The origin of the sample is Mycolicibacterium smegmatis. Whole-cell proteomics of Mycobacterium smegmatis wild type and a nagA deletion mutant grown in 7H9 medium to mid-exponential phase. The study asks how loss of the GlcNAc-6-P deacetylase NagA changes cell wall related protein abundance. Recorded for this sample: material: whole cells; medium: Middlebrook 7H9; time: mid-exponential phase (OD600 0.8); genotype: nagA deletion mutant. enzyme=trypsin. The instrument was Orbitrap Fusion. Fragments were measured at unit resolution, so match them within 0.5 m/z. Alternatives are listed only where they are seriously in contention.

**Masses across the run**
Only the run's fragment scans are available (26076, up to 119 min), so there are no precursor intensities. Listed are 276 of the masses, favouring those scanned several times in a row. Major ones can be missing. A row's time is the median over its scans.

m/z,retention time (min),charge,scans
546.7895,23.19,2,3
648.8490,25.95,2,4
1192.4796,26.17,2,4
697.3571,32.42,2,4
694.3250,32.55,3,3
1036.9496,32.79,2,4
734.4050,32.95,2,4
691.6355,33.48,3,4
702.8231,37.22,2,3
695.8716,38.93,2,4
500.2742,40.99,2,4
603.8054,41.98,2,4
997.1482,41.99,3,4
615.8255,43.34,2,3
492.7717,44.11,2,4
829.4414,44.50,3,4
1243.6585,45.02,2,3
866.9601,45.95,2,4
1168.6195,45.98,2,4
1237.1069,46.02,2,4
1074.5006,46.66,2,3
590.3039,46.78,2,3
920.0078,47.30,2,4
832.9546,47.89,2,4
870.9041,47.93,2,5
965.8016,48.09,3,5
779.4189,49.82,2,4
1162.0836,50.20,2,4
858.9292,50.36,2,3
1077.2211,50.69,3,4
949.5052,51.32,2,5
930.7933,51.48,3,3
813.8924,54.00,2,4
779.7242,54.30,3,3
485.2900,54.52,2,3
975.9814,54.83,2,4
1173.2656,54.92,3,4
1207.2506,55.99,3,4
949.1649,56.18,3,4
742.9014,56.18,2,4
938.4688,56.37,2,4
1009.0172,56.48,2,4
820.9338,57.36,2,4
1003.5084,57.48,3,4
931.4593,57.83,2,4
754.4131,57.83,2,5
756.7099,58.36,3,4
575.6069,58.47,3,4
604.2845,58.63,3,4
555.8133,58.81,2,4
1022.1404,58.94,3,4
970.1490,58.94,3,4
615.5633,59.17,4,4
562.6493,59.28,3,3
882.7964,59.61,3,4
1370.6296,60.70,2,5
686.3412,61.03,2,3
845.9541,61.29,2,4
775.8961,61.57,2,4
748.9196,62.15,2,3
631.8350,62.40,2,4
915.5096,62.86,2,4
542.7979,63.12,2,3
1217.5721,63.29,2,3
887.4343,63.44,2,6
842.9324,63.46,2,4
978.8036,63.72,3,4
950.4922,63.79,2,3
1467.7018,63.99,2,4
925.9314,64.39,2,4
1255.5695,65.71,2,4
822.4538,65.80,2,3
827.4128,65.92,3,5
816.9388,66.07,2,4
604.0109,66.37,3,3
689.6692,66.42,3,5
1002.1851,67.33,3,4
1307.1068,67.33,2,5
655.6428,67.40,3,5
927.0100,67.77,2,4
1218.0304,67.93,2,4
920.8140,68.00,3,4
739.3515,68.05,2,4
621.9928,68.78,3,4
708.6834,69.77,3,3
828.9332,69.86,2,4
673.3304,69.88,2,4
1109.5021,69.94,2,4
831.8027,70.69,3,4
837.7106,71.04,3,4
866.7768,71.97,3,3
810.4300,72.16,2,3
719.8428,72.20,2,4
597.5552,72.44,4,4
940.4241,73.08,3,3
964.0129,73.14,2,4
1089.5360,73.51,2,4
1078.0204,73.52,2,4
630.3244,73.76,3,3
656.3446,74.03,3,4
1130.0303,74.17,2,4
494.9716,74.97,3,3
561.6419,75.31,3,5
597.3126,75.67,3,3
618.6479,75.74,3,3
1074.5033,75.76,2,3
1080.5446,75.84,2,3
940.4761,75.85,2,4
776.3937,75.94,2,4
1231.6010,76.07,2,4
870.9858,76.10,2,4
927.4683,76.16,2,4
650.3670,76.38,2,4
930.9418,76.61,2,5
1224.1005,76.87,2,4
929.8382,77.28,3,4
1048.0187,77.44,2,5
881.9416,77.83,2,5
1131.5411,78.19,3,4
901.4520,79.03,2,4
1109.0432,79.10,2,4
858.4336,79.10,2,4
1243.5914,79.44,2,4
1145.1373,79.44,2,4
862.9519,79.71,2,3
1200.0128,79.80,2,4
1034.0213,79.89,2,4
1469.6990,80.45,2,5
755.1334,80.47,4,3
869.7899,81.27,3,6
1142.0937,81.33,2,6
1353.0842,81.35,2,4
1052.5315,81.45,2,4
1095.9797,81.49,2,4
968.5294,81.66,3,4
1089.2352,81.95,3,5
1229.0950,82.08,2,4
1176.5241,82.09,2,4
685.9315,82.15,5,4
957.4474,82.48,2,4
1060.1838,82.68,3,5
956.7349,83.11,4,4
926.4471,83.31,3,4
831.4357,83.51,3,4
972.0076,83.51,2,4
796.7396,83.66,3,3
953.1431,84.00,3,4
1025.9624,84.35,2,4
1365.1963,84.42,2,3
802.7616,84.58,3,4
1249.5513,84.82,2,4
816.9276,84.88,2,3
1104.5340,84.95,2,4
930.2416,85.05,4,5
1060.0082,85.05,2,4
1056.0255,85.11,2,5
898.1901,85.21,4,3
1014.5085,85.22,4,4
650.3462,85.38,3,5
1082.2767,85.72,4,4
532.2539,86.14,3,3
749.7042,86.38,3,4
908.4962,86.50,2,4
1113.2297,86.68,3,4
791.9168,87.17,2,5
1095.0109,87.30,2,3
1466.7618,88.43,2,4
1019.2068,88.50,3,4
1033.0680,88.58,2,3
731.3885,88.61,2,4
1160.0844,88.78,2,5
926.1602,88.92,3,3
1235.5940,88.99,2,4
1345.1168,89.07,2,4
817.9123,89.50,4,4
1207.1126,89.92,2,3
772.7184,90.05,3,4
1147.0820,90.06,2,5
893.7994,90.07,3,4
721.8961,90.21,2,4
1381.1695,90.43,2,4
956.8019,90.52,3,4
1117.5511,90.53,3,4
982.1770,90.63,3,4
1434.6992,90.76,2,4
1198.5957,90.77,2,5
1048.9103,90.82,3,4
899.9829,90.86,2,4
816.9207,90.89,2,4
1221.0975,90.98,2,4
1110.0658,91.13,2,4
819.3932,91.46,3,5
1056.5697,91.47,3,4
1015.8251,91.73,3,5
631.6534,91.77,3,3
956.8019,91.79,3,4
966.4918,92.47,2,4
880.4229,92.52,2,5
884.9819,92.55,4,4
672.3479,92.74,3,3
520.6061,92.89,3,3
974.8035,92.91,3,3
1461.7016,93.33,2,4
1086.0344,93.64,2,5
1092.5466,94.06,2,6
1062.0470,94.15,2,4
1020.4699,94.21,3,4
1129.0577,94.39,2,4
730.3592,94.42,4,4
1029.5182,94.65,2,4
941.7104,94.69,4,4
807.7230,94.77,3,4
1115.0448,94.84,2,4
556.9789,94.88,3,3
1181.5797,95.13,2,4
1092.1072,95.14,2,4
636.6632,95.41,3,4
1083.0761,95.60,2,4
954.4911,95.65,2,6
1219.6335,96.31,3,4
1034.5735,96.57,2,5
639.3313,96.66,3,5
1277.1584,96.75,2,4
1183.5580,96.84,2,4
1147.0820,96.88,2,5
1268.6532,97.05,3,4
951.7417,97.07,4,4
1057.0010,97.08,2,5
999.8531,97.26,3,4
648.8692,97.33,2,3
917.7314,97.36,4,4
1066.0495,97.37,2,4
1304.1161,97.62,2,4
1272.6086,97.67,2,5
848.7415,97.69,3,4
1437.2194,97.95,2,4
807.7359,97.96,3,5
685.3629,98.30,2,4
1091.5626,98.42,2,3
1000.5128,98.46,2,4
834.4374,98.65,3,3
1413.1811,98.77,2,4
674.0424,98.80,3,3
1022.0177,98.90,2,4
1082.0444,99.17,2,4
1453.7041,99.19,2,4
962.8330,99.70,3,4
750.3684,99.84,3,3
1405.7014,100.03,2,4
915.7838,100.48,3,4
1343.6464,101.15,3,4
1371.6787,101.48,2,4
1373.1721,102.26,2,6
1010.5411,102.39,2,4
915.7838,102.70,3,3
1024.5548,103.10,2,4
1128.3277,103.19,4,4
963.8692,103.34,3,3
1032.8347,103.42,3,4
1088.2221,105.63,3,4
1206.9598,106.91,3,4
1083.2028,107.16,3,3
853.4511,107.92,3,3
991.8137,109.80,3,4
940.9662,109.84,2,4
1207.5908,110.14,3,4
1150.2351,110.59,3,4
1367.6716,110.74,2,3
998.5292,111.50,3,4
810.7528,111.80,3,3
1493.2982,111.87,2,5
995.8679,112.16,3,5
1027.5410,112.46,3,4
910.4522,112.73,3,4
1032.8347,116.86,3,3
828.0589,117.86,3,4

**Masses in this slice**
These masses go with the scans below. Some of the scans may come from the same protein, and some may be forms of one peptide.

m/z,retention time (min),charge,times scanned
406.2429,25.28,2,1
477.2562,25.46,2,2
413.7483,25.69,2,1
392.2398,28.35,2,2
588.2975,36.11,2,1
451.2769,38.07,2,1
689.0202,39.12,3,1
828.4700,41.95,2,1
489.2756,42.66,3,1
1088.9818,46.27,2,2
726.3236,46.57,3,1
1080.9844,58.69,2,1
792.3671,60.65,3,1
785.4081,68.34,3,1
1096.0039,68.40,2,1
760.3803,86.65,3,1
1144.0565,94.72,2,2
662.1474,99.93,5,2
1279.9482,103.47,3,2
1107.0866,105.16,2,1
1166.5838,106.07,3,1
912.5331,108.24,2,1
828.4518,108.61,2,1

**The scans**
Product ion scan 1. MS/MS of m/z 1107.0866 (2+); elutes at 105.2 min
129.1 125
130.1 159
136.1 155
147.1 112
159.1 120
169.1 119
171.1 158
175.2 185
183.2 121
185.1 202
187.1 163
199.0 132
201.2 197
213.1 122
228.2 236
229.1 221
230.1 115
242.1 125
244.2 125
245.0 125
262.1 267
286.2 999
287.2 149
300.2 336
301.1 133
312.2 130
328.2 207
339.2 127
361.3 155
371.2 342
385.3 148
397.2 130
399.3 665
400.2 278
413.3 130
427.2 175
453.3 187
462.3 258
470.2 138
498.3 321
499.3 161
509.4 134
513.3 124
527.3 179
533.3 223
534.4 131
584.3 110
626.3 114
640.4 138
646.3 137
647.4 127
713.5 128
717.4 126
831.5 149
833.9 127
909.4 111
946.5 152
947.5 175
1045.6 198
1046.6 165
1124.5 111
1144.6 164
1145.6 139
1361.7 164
Possible identities:
1. VADLVQLNSEVVDNALATVDK: 99%
Source protein: 1,4-alpha-glucan branching enzyme (MSMEG_2349, A0QUV4)
Assigned peaks:
129.1,y1-H2O+
130.1,y1-NH3+
147.1,y1+
171.1,b2+
244.2,y2-H2O+
262.1,y2+
286.2,b3+
361.3,y3+
371.2,a4+
399.3,b4+
462.3,y4+
498.3,b5+
533.3,y5+
626.3,b6+
646.3,y6+
717.4,y7+
831.5,y8+
946.5,y9+
1045.6,y10+
1046.6,y10+ 13C
1144.6,y11+
1145.6,y11+ 13C

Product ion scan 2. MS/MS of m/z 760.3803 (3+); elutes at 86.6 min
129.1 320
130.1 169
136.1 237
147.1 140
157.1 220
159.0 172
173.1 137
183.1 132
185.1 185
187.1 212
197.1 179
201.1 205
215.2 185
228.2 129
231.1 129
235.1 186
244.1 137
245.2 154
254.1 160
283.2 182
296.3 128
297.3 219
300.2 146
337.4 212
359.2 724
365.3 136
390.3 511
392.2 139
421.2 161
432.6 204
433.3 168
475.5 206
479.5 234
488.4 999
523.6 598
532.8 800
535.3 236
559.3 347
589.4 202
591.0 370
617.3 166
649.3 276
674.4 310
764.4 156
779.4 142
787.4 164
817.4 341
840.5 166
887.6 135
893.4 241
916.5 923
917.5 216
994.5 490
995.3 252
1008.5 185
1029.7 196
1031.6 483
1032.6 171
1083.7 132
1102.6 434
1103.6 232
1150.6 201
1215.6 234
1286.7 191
Possible identities:
1. SRDPHADLTALADELDAEALR: 99%
Source protein: TobH protein (MSMEG_1835, A0QTG7)
Assigned peaks:
244.1,b2+
297.3,b5++
359.2,b3+
390.3,b7++
488.4,y4+
532.8,b10++
559.3,y5+
589.4,b11++
674.4,y6+
779.4,b7+
787.4,y7+
887.6,b17-H2O++
916.5,y8+
917.5,y8+ 13C
1031.6,y9+
1032.6,y9+ 13C
1102.6,y10+
1103.6,y10+ 13C
1215.6,y11+
1286.7,y12+

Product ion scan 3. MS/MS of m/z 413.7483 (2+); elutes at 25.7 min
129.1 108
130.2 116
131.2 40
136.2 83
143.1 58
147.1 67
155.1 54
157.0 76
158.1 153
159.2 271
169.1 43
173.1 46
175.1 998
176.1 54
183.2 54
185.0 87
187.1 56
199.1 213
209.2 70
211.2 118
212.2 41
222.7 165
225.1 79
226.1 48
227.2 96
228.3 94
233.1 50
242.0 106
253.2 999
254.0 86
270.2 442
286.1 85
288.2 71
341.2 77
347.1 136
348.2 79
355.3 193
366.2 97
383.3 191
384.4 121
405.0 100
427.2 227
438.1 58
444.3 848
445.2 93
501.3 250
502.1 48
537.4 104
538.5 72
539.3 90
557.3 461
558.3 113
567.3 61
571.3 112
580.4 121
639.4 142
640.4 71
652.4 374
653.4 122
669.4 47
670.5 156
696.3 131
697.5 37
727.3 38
Possible identities:
1. LRIPGDR: 98%
Source protein: Metallo-beta-lactamase-like protein (MSMEI_6114, I7FMK6)
Assigned peaks:
157.0,y1-H2O+
158.1,y1-NH3+
175.1,y1+
222.7,y4++
253.2,b2-NH3+
270.2,b2+
347.1,y3+
355.3,a3+
383.3,b3+
405.0,p-H2O++
427.2,y4-NH3+
444.3,y4+
445.2,y4+ 13C
537.4,b5+
539.3,y5-H2O+
557.3,y5+
558.3,y5+ 13C
652.4,b6+
653.4,b6+ 13C

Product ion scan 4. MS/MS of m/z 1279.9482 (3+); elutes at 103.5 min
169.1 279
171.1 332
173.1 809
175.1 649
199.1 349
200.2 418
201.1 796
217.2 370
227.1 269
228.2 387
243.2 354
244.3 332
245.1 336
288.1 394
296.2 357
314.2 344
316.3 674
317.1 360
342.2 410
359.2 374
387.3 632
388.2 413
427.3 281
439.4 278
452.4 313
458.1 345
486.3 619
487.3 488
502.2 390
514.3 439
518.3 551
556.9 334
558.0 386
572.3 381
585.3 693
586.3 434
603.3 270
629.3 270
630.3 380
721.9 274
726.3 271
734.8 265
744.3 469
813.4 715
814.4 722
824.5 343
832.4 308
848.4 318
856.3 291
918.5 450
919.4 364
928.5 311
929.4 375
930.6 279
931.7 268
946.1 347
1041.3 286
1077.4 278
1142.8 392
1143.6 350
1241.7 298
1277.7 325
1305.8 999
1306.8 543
Possible identities:
1. SLESDPFAAVVIPEDDGDDQGPATAVVTLDGTTHEIR: 90%
Source protein: 3-ketosteroid-9-alpha-monooxygenase, ferredoxin reductase component (kshB, A0R525)
Assigned peaks:
173.1,a2+
175.1,y1+
201.1,b2+
288.1,y2+
629.3,b6+
813.4,y7+
918.5,b9+
928.5,y8+
929.4,b18++
1077.4,y21++
1241.7,y11+

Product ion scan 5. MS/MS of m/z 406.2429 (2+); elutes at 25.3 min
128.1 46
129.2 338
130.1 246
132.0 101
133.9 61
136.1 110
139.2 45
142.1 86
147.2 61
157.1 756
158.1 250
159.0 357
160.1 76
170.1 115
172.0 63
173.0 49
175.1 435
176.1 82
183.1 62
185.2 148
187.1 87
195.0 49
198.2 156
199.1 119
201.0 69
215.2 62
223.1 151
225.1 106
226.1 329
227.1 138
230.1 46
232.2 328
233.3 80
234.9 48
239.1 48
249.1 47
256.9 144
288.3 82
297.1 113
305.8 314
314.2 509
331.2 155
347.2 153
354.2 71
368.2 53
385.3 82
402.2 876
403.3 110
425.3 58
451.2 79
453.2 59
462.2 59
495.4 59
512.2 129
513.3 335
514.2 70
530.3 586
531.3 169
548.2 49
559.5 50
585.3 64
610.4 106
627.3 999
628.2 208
Possible identities:
1. ALPQAGVR: 99%
Source protein: 1,4-alpha-glucan branching enzyme (MSMEG_2349, A0QUV4)
Assigned peaks:
157.1,a2+ or y1-H2O+
175.1,y1+
185.2,b2+
314.2,y6++
331.2,y3+
402.2,y4+
403.3,y4+ 13C
530.3,y5+
531.3,y5+ 13C
627.3,y6+
628.2,y6+ 13C

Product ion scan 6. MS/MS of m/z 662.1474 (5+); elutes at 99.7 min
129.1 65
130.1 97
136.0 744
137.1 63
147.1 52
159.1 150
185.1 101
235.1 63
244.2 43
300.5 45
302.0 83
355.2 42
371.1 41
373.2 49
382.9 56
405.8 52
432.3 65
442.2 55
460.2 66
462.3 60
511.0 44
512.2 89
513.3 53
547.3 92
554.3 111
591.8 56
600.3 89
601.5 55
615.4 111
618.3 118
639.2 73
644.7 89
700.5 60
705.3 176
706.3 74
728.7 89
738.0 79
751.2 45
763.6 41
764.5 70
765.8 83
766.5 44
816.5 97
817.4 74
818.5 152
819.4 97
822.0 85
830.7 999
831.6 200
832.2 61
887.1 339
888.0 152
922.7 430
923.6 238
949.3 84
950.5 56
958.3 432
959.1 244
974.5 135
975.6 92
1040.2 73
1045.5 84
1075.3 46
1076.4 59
Possible identities:
1. RGHSAAETIVAGHSVGEIAAYAIAGVISADDAVK: 99%
Source protein: Malonyl CoA-acyl carrier protein transacylase (fabD, A0R0B2)
Assigned peaks:
130.1,y1-NH3+
136.0,Imm-Y
147.1,y1+
159.1,y3++
355.2,b7++
405.8,b8++
432.3,y4+
462.3,b9++
512.2,b10++
547.3,y5+
554.3,b17+++
600.3,y6-H2O+
615.4,y13++ or b19+++
618.3,y6+
644.7,b13++
705.3,y7+
706.3,y7+ 13C
818.5,y8+
819.4,y8+ 13C
830.7,b17++ or b26+++
887.1,b18++
922.7,b19++
949.3,b20-H2O++
958.3,b20++
974.5,y10+
975.6,y10+ 13C
1045.5,y11+
1075.3,b22++

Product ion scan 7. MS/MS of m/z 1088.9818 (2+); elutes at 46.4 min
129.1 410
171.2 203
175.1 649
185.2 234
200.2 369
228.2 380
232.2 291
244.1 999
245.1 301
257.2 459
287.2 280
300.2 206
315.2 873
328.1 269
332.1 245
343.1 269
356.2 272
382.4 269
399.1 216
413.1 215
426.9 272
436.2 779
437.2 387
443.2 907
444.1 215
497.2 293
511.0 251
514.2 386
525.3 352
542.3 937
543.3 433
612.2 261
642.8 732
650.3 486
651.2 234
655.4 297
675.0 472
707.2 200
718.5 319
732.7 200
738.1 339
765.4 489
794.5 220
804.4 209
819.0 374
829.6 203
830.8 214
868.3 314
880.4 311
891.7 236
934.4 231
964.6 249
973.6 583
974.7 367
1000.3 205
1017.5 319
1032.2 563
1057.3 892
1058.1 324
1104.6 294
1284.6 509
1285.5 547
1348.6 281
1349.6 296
Possible identities:
1. DAGAQVISSPM[+15.9949]SHDDVDNFR: 99%
Source protein: Molybdopterin molybdenumtransferase (MSMEG_0862, A0QQS7)
Assigned peaks:
175.1,y1+
244.1,b3+
315.2,b4+
436.2,y3+
443.2,b5+
444.1,b5+ 13C
542.3,b6+
543.3,b6+ 13C
650.3,y5+
651.2,y5+ 13C
655.4,b7+
675.0,y11++
718.5,y12++
765.4,y6+
880.4,y7+
1017.5,y8+
1104.6,y9+
1348.6,y11+
1349.6,y11+ 13C

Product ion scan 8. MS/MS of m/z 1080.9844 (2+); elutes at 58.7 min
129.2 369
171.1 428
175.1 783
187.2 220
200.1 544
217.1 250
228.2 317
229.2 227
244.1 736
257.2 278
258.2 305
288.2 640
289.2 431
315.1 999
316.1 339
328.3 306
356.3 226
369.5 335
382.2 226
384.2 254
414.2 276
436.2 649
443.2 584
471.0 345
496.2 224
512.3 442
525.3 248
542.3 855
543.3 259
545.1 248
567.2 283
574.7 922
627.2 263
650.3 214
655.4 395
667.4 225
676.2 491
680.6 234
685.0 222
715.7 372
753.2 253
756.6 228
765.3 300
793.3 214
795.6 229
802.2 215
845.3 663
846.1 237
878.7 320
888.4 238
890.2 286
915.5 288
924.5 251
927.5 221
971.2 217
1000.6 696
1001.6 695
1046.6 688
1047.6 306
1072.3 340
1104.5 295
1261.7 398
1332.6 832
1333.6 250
Compared with scan 7, the neutral mass is about 15.99 Da lighter. Shared peaks include scan 7's b5+, b6+, b7+, y1+, y3+, y5+, y6+ and y9+. Shifted by that mass: scan 7's y11+ to 1332.6.
Possible identities:
1. DAGAQVISSPMSHDDVDNFR: 99%
Source protein: Molybdopterin molybdenumtransferase (MSMEG_0862, A0QQS7)
Assigned peaks:
175.1,y1+
187.2,b2+
244.1,b3+
315.1,b4+
436.2,y3+
443.2,b5+
525.3,b6-NH3+
542.3,b6+
543.3,b6+ 13C
650.3,y5+
655.4,b7+
756.6,b15++
765.3,y6+
1072.3,p-H2O++
1104.5,y9+
1332.6,y11+
1333.6,y11+ 13C

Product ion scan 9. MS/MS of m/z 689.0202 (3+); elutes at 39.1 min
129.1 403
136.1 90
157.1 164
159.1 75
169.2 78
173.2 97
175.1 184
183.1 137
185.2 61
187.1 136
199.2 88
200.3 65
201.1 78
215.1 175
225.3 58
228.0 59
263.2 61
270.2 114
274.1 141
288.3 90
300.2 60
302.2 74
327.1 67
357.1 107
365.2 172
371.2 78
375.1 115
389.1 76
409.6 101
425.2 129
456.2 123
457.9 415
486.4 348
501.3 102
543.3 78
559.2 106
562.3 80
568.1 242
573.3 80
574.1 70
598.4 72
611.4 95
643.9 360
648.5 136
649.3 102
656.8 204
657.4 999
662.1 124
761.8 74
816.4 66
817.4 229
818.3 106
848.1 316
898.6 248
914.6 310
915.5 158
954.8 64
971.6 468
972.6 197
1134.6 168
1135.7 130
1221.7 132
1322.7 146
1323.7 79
Possible identities:
1. GVLTGDTVTSYGPPASHHLR: 99%
Source protein: Molybdopterin molybdenumtransferase (MSMEG_0862, A0QQS7)
Assigned peaks:
129.1,a2+
136.1,Imm-Y
157.1,b2+
175.1,y1+
270.2,b3+
288.3,y2+
371.2,b4+
425.2,y3+
486.4,y9++
543.3,b6+
562.3,y4+
568.1,y10++
611.4,y11++
662.1,y12++
761.8,y14++
816.4,a9+
817.4,y7+
818.3,y7+ 13C
848.1,y16++
898.6,y17++
914.6,y8+
915.5,y8+ 13C
971.6,y9+
972.6,y9+ 13C
1134.6,y10+
1135.7,y10+ 13C
1221.7,y11+
1322.7,y12+
1323.7,y12+ 13C

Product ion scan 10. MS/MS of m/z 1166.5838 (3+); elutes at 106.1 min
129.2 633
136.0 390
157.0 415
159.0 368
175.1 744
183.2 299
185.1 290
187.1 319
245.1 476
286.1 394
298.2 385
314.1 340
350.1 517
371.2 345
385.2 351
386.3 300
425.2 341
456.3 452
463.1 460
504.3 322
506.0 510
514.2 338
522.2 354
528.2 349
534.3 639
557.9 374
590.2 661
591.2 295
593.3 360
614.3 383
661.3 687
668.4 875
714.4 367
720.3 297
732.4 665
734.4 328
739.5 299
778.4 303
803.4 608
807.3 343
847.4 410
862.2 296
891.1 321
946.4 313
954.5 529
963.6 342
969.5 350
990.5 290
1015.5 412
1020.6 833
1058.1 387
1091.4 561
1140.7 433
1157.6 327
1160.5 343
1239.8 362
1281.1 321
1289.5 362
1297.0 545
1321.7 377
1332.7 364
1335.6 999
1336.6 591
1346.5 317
Possible identities:
1. GVEDSGFDVLTVPDHIAPILSPFAGC[+57.0215]AAAGAVTSR: 90%
Source protein: Oxidoreductase (MSMEI_2458, I7G6S5)
Assigned peaks:
129.2,a2+
157.0,b2+ or y1-H2O+
175.1,y1+
286.1,b3+
590.2,y6+
591.2,y6+ 13C
661.3,y7+
732.4,y8+
803.4,y9+
807.3,b8+
963.6,y10+
1020.6,y11+
1091.4,y12+
1239.8,b24++
1297.0,y26++
1335.6,y14+
1336.6,y14+ 13C
1346.5,y27++

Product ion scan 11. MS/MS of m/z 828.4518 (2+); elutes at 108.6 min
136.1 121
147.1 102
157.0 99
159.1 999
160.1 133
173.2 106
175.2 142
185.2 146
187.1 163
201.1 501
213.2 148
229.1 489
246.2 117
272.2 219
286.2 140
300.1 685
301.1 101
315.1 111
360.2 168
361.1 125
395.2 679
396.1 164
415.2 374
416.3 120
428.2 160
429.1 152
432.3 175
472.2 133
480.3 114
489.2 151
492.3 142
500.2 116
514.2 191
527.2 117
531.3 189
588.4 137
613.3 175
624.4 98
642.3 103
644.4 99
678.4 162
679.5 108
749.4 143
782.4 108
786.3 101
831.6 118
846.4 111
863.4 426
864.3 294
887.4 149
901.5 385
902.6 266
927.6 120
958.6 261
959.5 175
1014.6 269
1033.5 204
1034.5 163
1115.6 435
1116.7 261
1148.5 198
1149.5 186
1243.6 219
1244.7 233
Possible identities:
1. DLALQTLAEIVEQGR: 99%
Source protein: DNA polymerase IV (dinB2, I7F7C2)
Assigned peaks:
157.0,y1-H2O+
175.2,y1+
201.1,a2+
229.1,b2+
272.2,a3+
300.1,b3+
360.2,y3+
395.2,b4-H2O+
396.1,b4-H2O+ 13C
472.2,y4-NH3+
489.2,y4+
588.4,y5+
642.3,b6+
901.5,y8+
902.6,y8+ 13C
1014.6,y9+
1115.6,y10+
1116.7,y10+ 13C
1243.6,y11+

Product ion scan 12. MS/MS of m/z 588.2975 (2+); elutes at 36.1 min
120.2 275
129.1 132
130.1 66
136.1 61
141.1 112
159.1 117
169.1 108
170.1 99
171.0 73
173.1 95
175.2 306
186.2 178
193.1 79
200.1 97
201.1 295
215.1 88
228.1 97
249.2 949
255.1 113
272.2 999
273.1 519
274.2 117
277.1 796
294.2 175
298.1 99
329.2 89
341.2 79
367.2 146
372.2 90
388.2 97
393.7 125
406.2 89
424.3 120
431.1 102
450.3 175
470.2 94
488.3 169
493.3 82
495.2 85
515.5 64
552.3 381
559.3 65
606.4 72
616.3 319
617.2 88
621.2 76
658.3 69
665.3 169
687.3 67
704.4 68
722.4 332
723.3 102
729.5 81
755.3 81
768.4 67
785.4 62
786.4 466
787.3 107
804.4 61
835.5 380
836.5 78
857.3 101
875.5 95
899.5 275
Possible identities:
1. FELGLGAGHM[+15.9949]K: 99%
Source protein: Oxidoreductase (MSMEI_2458, I7G6S5)
Assigned peaks:
129.1,y1-H2O+
249.2,a2+
277.1,b2+
294.2,y2+
372.2,b3-H2O+
393.7,y8++
431.1,y3+
450.3,y9++
470.2,y4-H2O+
488.3,y4+
559.3,y5+
616.3,y6+
617.2,y6+ 13C
729.5,y7+
768.4,y8-H2O+
786.4,y8+
787.3,y8+ 13C
899.5,y9+

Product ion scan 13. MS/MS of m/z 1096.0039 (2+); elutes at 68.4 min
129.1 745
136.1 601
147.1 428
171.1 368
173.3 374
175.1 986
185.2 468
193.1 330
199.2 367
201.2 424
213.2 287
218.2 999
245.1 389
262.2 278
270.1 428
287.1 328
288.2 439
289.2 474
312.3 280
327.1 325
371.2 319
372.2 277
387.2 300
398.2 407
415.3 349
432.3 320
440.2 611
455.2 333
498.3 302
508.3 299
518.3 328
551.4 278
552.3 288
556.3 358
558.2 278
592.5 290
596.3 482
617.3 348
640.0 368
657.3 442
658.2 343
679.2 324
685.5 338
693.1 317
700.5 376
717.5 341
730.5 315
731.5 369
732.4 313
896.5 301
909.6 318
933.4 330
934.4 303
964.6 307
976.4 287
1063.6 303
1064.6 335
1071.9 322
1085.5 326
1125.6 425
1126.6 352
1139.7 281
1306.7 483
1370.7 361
Possible identities:
1. [+42.0106]-MNALGAM[+15.9949]VDLDDGDGLLAADR: 60%
Source protein: TobH protein (MSMEG_1835, A0QTG7), if the peptide is right
Assigned peaks:
175.1,y1+
270.1,b2-H2O+
288.2,b2+
432.3,y4+
455.2,b4-NH3+

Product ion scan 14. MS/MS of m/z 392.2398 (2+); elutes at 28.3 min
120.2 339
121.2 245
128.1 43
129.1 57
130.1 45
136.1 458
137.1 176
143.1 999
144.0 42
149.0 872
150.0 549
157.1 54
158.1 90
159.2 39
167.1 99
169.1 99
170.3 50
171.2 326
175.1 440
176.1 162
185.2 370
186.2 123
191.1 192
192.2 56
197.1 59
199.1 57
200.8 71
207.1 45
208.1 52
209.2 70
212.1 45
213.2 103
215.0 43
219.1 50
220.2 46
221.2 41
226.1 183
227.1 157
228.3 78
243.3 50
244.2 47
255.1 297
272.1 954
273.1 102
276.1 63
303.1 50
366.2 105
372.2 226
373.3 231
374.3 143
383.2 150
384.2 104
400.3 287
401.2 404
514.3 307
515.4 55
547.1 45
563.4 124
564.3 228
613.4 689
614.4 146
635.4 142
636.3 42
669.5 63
Possible identities:
1. AVVIEPR: 99%
Source protein: TobH protein (MSMEG_1835, A0QTG7)
Assigned peaks:
143.1,a2+
157.1,y1-H2O+
171.2,b2+
175.1,y1+
255.1,y2-NH3+
272.1,y2+
401.2,y3+
514.3,y4+
515.4,y4+ 13C
613.4,y5+
614.4,y5+ 13C

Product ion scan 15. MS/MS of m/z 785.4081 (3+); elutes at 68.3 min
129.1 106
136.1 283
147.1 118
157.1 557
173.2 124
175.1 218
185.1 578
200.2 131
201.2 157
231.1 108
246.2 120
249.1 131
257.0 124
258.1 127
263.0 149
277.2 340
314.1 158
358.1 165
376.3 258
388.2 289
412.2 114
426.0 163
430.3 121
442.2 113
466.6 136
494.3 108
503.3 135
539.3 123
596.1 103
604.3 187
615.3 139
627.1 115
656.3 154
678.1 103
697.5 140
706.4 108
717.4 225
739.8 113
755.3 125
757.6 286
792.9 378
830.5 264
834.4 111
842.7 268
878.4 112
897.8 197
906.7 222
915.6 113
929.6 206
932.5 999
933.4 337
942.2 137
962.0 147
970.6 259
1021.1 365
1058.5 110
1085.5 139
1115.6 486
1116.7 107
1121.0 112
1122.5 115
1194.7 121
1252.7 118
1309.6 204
Possible identities:
1. LAETGAQVAGFGHGEVLLTDAAAR: 99%
Source protein: Metallo-beta-lactamase-like protein (MSMEI_6114, I7FMK6)
Assigned peaks:
157.1,a2+ or y1-H2O+
175.1,y1+
185.1,b2+
246.2,y2+
314.1,b3+
388.2,y4+
503.3,y5+
604.3,y6+
627.1,y12++
717.4,y7+
757.6,y15++
792.9,y16++
830.5,y8+
842.7,y17++
906.7,y18++
929.6,y9+
942.2,y19++
970.6,y20++
1021.1,y21++
1058.5,y10+
1085.5,y22++ or b12-NH3+
1115.6,y11+
1116.7,y11+ 13C
1121.0,y23++
1252.7,y12+
1309.6,y13+

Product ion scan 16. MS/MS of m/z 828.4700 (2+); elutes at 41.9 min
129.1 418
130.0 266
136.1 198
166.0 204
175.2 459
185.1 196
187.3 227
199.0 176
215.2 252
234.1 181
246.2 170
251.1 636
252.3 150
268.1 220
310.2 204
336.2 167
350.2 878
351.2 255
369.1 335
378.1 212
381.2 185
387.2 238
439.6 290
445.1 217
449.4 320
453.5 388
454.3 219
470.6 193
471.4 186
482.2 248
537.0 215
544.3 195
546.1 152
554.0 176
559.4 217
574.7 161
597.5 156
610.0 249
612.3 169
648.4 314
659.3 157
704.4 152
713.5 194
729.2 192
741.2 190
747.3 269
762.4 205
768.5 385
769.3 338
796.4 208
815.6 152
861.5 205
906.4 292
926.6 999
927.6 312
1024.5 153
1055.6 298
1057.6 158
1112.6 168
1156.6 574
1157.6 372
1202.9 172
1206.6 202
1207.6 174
Possible identities:
1. LTATLTEPLTSPAGKR: 90%
Source protein: Molybdopterin molybdenumtransferase (MSMEG_0862, A0QQS7)
Assigned peaks:
175.2,y1+
187.3,a2+
215.2,b2+
268.1,b3-H2O+
387.2,b4+
926.6,y9+
927.6,y9+ 13C
1055.6,y10+
1156.6,y11+
1157.6,y11+ 13C

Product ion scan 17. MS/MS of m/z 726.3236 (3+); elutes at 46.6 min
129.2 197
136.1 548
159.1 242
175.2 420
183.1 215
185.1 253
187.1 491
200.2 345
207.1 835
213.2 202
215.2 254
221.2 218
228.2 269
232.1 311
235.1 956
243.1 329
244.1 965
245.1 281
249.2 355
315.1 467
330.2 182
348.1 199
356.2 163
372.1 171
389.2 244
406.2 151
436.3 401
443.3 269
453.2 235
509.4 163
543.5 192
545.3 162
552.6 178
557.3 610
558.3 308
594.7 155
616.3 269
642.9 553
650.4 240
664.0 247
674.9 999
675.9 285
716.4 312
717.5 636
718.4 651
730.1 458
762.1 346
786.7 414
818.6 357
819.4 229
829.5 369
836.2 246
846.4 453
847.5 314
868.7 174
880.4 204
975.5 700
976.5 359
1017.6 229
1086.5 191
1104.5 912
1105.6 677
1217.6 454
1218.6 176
The same neutral mass as scan 7, at another charge and at about the same time. Shared peaks include that scan's y1+, y3+, y5+, y7+, y8+, y9+, y11++ and y12++.
Possible identities:
1. DAGAQVISSPM[+15.9949]SHDDVDNFR: 99%
Source protein: Molybdopterin molybdenumtransferase (MSMEG_0862, A0QQS7)
Assigned peaks:
159.1,a2+
175.2,y1+
187.1,b2+
244.1,b3+
315.1,b4+
436.3,y3+
443.3,b5+
509.4,y8++
650.4,y5+
674.9,y11++
718.4,y12++
762.1,y13++
818.6,y14++
829.5,b9+
880.4,y7+
1017.6,y8+
1086.5,y9-H2O+
1104.5,y9+
1105.6,y9+ 13C

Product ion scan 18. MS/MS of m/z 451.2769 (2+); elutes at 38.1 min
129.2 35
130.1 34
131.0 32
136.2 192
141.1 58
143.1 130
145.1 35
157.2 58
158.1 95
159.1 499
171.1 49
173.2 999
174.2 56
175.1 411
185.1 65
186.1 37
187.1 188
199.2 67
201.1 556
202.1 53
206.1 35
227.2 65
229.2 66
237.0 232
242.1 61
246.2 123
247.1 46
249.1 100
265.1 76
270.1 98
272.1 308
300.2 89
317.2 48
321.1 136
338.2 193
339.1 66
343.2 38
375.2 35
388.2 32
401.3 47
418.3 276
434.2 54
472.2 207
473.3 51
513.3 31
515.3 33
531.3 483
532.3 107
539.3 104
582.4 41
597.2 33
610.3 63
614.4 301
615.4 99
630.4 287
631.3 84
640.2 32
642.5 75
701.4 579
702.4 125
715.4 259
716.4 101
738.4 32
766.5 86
Possible identities:
1. SLAVITAAR: 99%
Source protein: Lipoyl synthase (lipA, A0R075)
Assigned peaks:
157.2,y1-H2O+
158.1,y1-NH3+
173.2,a2+
175.1,y1+
201.1,b2+
229.2,y2-NH3+
246.2,y2+
272.1,b3+
300.2,y3-NH3+
317.2,y3+
343.2,a4+
401.3,y4-NH3+
418.3,y4+
513.3,y5-H2O+
531.3,y5+
532.3,y5+ 13C
630.4,y6+
631.3,y6+ 13C
701.4,y7+
702.4,y7+ 13C

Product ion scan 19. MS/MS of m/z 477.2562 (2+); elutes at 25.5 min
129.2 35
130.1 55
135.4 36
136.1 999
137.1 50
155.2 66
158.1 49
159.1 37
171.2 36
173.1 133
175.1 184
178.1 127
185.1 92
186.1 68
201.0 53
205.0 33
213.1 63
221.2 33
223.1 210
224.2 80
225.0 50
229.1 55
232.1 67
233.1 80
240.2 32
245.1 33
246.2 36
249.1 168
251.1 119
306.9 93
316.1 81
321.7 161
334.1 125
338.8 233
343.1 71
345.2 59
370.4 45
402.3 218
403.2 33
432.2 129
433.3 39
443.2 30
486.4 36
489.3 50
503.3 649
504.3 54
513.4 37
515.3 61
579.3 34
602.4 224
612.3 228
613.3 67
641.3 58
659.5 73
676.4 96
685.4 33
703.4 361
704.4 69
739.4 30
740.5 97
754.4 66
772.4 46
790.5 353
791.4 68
Possible identities:
1. YSTVTGVAR: 99%
Source protein: Lipoyl synthase (lipA, A0R075)
Assigned peaks:
158.1,y1-NH3+
175.1,y1+
223.1,a2+
229.1,y2-NH3+
233.1,b2-H2O+
246.2,y2+
251.1,b2+
334.1,b3-H2O+
345.2,y3+
402.3,y4+
403.2,y4+ 13C
486.4,y5-NH3+
503.3,y5+
504.3,y5+ 13C
602.4,y6+
685.4,y7-H2O+
703.4,y7+
704.4,y7+ 13C
772.4,y8-H2O+
790.5,y8+
791.4,y8+ 13C

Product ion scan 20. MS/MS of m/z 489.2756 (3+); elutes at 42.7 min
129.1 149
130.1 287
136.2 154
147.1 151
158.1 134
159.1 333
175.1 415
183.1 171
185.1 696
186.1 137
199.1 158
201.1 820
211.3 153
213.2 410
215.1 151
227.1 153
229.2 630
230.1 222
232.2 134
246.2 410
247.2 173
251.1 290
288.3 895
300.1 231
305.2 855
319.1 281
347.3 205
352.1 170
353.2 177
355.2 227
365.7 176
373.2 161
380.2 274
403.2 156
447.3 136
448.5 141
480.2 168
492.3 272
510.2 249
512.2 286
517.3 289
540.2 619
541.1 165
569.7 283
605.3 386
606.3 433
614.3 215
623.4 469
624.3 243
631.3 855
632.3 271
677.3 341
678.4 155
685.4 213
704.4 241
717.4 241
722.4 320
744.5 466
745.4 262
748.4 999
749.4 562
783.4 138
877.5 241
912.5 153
Possible identities:
1. LHTGTLVLNNDLR: 99%
Source protein: Oxidoreductase (MSMEI_2458, I7G6S5)
Assigned peaks:
158.1,y1-NH3+
175.1,y1+
251.1,b2+
288.3,y2+
352.1,b3+
403.2,y3+
492.3,b5-H2O+
510.2,b5+
517.3,y4+
614.3,y5-NH3+
623.4,b6+
624.3,b6+ 13C
631.3,y5+
632.3,y5+ 13C
677.3,y12++
704.4,b7-H2O+
722.4,b7+
744.5,y6+
745.4,y6+ 13C

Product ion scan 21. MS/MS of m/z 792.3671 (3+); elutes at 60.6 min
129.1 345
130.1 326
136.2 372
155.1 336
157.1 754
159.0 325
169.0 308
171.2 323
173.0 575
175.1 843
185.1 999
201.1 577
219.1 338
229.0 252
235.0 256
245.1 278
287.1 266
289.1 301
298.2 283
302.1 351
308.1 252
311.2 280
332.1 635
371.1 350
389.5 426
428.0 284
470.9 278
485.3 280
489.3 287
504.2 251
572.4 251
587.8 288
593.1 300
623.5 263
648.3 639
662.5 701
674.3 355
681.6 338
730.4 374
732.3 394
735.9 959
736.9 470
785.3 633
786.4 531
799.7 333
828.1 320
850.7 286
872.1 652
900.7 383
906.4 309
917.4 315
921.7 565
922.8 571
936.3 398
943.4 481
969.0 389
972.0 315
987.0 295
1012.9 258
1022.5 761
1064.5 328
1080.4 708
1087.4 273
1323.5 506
Possible identities:
1. ALM[+15.9949]AETSAIFGGEHSAHYYFR isolated at M+1: 90%
Source protein: Phosphomannomutase/phosphoglucomutase (MSMEG_1834, A0QTG6)
Assigned peaks:
136.2,Imm-Y
157.1,a2+
175.1,y1+
185.1,b2+
332.1,b3+
485.3,y3+
504.2,a5+
648.3,y4+
662.5,y11++
681.6,y18+++
735.9,y12++
785.3,y5+
828.1,y14++
943.4,y7+
1012.9,y18-H2O++
1080.4,y8+
1323.5,y11+

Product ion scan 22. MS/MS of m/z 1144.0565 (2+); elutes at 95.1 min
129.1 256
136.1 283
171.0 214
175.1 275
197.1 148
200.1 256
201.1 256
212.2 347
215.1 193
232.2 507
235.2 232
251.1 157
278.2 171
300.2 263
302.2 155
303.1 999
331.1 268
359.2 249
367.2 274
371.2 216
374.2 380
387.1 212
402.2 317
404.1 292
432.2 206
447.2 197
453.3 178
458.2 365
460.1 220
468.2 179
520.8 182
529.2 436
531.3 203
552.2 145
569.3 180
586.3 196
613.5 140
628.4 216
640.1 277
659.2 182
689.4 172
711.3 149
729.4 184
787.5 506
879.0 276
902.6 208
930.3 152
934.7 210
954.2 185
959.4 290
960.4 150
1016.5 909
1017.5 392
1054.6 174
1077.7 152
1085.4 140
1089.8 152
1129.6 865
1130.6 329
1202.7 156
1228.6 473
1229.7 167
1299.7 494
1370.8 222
Possible identities:
1. AC[+57.0215]AVEPTGMAAVLGGDEAEVLAR: 99%
Source protein: Malonyl CoA-acyl carrier protein transacylase (fabD, A0R0B2)
Assigned peaks:
175.1,y1+
232.2,b2+
303.1,b3+
359.2,y3+
374.2,a4+
402.2,b4+
458.2,y4+
531.3,b5+
569.3,y5-H2O+
628.4,b6+
711.3,b7-H2O+
729.4,b7+
787.5,y7+
879.0,y18++
902.6,y8+
959.4,y9+
960.4,y9+ 13C
1016.5,y10+
1017.5,y10+ 13C
1129.6,y11+
1130.6,y11+ 13C
1228.6,y12+
1229.7,y12+ 13C
1299.7,y13+
1370.8,y14+

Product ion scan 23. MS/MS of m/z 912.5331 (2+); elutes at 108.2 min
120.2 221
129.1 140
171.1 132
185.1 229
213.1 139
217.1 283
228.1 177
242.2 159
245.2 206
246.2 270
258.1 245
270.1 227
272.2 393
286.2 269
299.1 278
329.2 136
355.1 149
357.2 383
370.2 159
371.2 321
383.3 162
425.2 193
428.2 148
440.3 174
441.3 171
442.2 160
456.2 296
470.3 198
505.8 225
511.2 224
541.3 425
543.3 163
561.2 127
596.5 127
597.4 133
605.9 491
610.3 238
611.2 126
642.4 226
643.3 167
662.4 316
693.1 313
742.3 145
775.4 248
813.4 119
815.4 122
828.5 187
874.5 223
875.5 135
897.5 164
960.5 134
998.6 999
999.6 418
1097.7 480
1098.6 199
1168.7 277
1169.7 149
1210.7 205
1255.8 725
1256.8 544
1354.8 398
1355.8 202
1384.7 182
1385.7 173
Possible identities:
1. IAGEVVSAVGLADVLAALR: 99%
Source protein: TobH protein (MSMEG_1835, A0QTG7)
Assigned peaks:
185.1,b2+
242.2,b3+
270.1,y2-H2O+
371.2,b4+
470.3,b5+
541.3,a6+
543.3,y5+
642.4,y6+
828.5,y8+
998.6,y10+
999.6,y10+ 13C
1097.7,y11+
1098.6,y11+ 13C
1168.7,y12+
1169.7,y12+ 13C
1255.8,y13+
1256.8,y13+ 13C
1354.8,y14+
1355.8,y14+ 13C

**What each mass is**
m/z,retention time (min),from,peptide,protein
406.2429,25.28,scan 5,ALPQAGVR,"1,4-alpha-glucan branching enzyme (A0QUV4)"
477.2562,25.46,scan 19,YSTVTGVAR,lipA
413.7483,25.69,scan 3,LRIPGDR,Metallo-beta-lactamase-like protein (I7FMK6)
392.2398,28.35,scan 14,AVVIEPR,TobH protein (A0QTG7)
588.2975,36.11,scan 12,FELGLGAGHM[+15.9949]K,Oxidoreductase (I7G6S5)
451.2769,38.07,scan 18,SLAVITAAR,lipA
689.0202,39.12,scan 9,GVLTGDTVTSYGPPASHHLR,Molybdopterin molybdenumtransferase (A0QQS7)
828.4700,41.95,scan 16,LTATLTEPLTSPAGKR,Molybdopterin molybdenumtransferase (A0QQS7)
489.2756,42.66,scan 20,LHTGTLVLNNDLR,Oxidoreductase (I7G6S5)
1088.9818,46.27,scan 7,DAGAQVISSPM[+15.9949]SHDDVDNFR,Molybdopterin molybdenumtransferase (A0QQS7)
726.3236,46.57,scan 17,DAGAQVISSPM[+15.9949]SHDDVDNFR,Molybdopterin molybdenumtransferase (A0QQS7)
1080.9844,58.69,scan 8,DAGAQVISSPMSHDDVDNFR,Molybdopterin molybdenumtransferase (A0QQS7)
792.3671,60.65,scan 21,ALM[+15.9949]AETSAIFGGEHSAHYYFR isolated at M+1,Phosphomannomutase/phosphoglucomutase (A0QTG6)
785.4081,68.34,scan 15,LAETGAQVAGFGHGEVLLTDAAAR,Metallo-beta-lactamase-like protein (I7FMK6)
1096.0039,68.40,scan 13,[+42.0106]-MNALGAM[+15.9949]VDLDDGDGLLAADR (uncertain),"TobH protein (A0QTG7), if the peptide is right"
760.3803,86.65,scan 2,SRDPHADLTALADELDAEALR,TobH protein (A0QTG7)
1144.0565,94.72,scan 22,AC[+57.0215]AVEPTGMAAVLGGDEAEVLAR,fabD
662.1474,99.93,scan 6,RGHSAAETIVAGHSVGEIAAYAIAGVISADDAVK,fabD
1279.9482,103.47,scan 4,SLESDPFAAVVIPEDDGDDQGPATAVVTLDGTTHEIR,kshB
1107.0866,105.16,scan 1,VADLVQLNSEVVDNALATVDK,"1,4-alpha-glucan branching enzyme (A0QUV4)"
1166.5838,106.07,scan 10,GVEDSGFDVLTVPDHIAPILSPFAGC[+57.0215]AAAGAVTSR,Oxidoreductase (I7G6S5)
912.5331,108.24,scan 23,IAGEVVSAVGLADVLAALR,TobH protein (A0QTG7)
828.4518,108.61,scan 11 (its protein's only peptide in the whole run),DLALQTLAEIVEQGR,dinB2 (rests on one peptide)

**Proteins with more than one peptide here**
- Scans 1 and 5: 2 peptides of 1,4-alpha-glucan branching enzyme (MSMEG_2349, A0QUV4). These scans cover residues 353-360 and 398-418 of its 514 residues.
- Scans 2, 14 and 23: 3 peptides of TobH protein (MSMEG_1835, A0QTG7). These scans cover residues 147-153, 181-201 and 248-266 of its 360 residues. Scan 13 may belong here too.
- Scans 3 and 15: 2 peptides of Metallo-beta-lactamase-like protein (MSMEI_6114, I7FMK6). These scans cover residues 14-20 and 204-227 of its 236 residues.
- Scans 6 and 22: 2 peptides of Malonyl CoA-acyl carrier protein transacylase (fabD, A0R0B2). These scans cover residues 62-95 and 107-129 of its 290 residues.
- Scans 7, 8, 9, 16 and 17: 3 peptides of Molybdopterin molybdenumtransferase (MSMEG_0862, A0QQS7). These scans cover residues 216-235, 329-344 and 349-368 of its 398 residues.
- Scans 10, 12 and 20: 3 peptides of Oxidoreductase (MSMEI_2458, I7G6S5). These scans cover residues 31-78 and 98-108 of its 319 residues.
- Scans 18 and 19: 2 peptides of Lipoyl synthase (lipA, A0R075). These scans cover residues 117-125 and 200-208 of its 314 residues.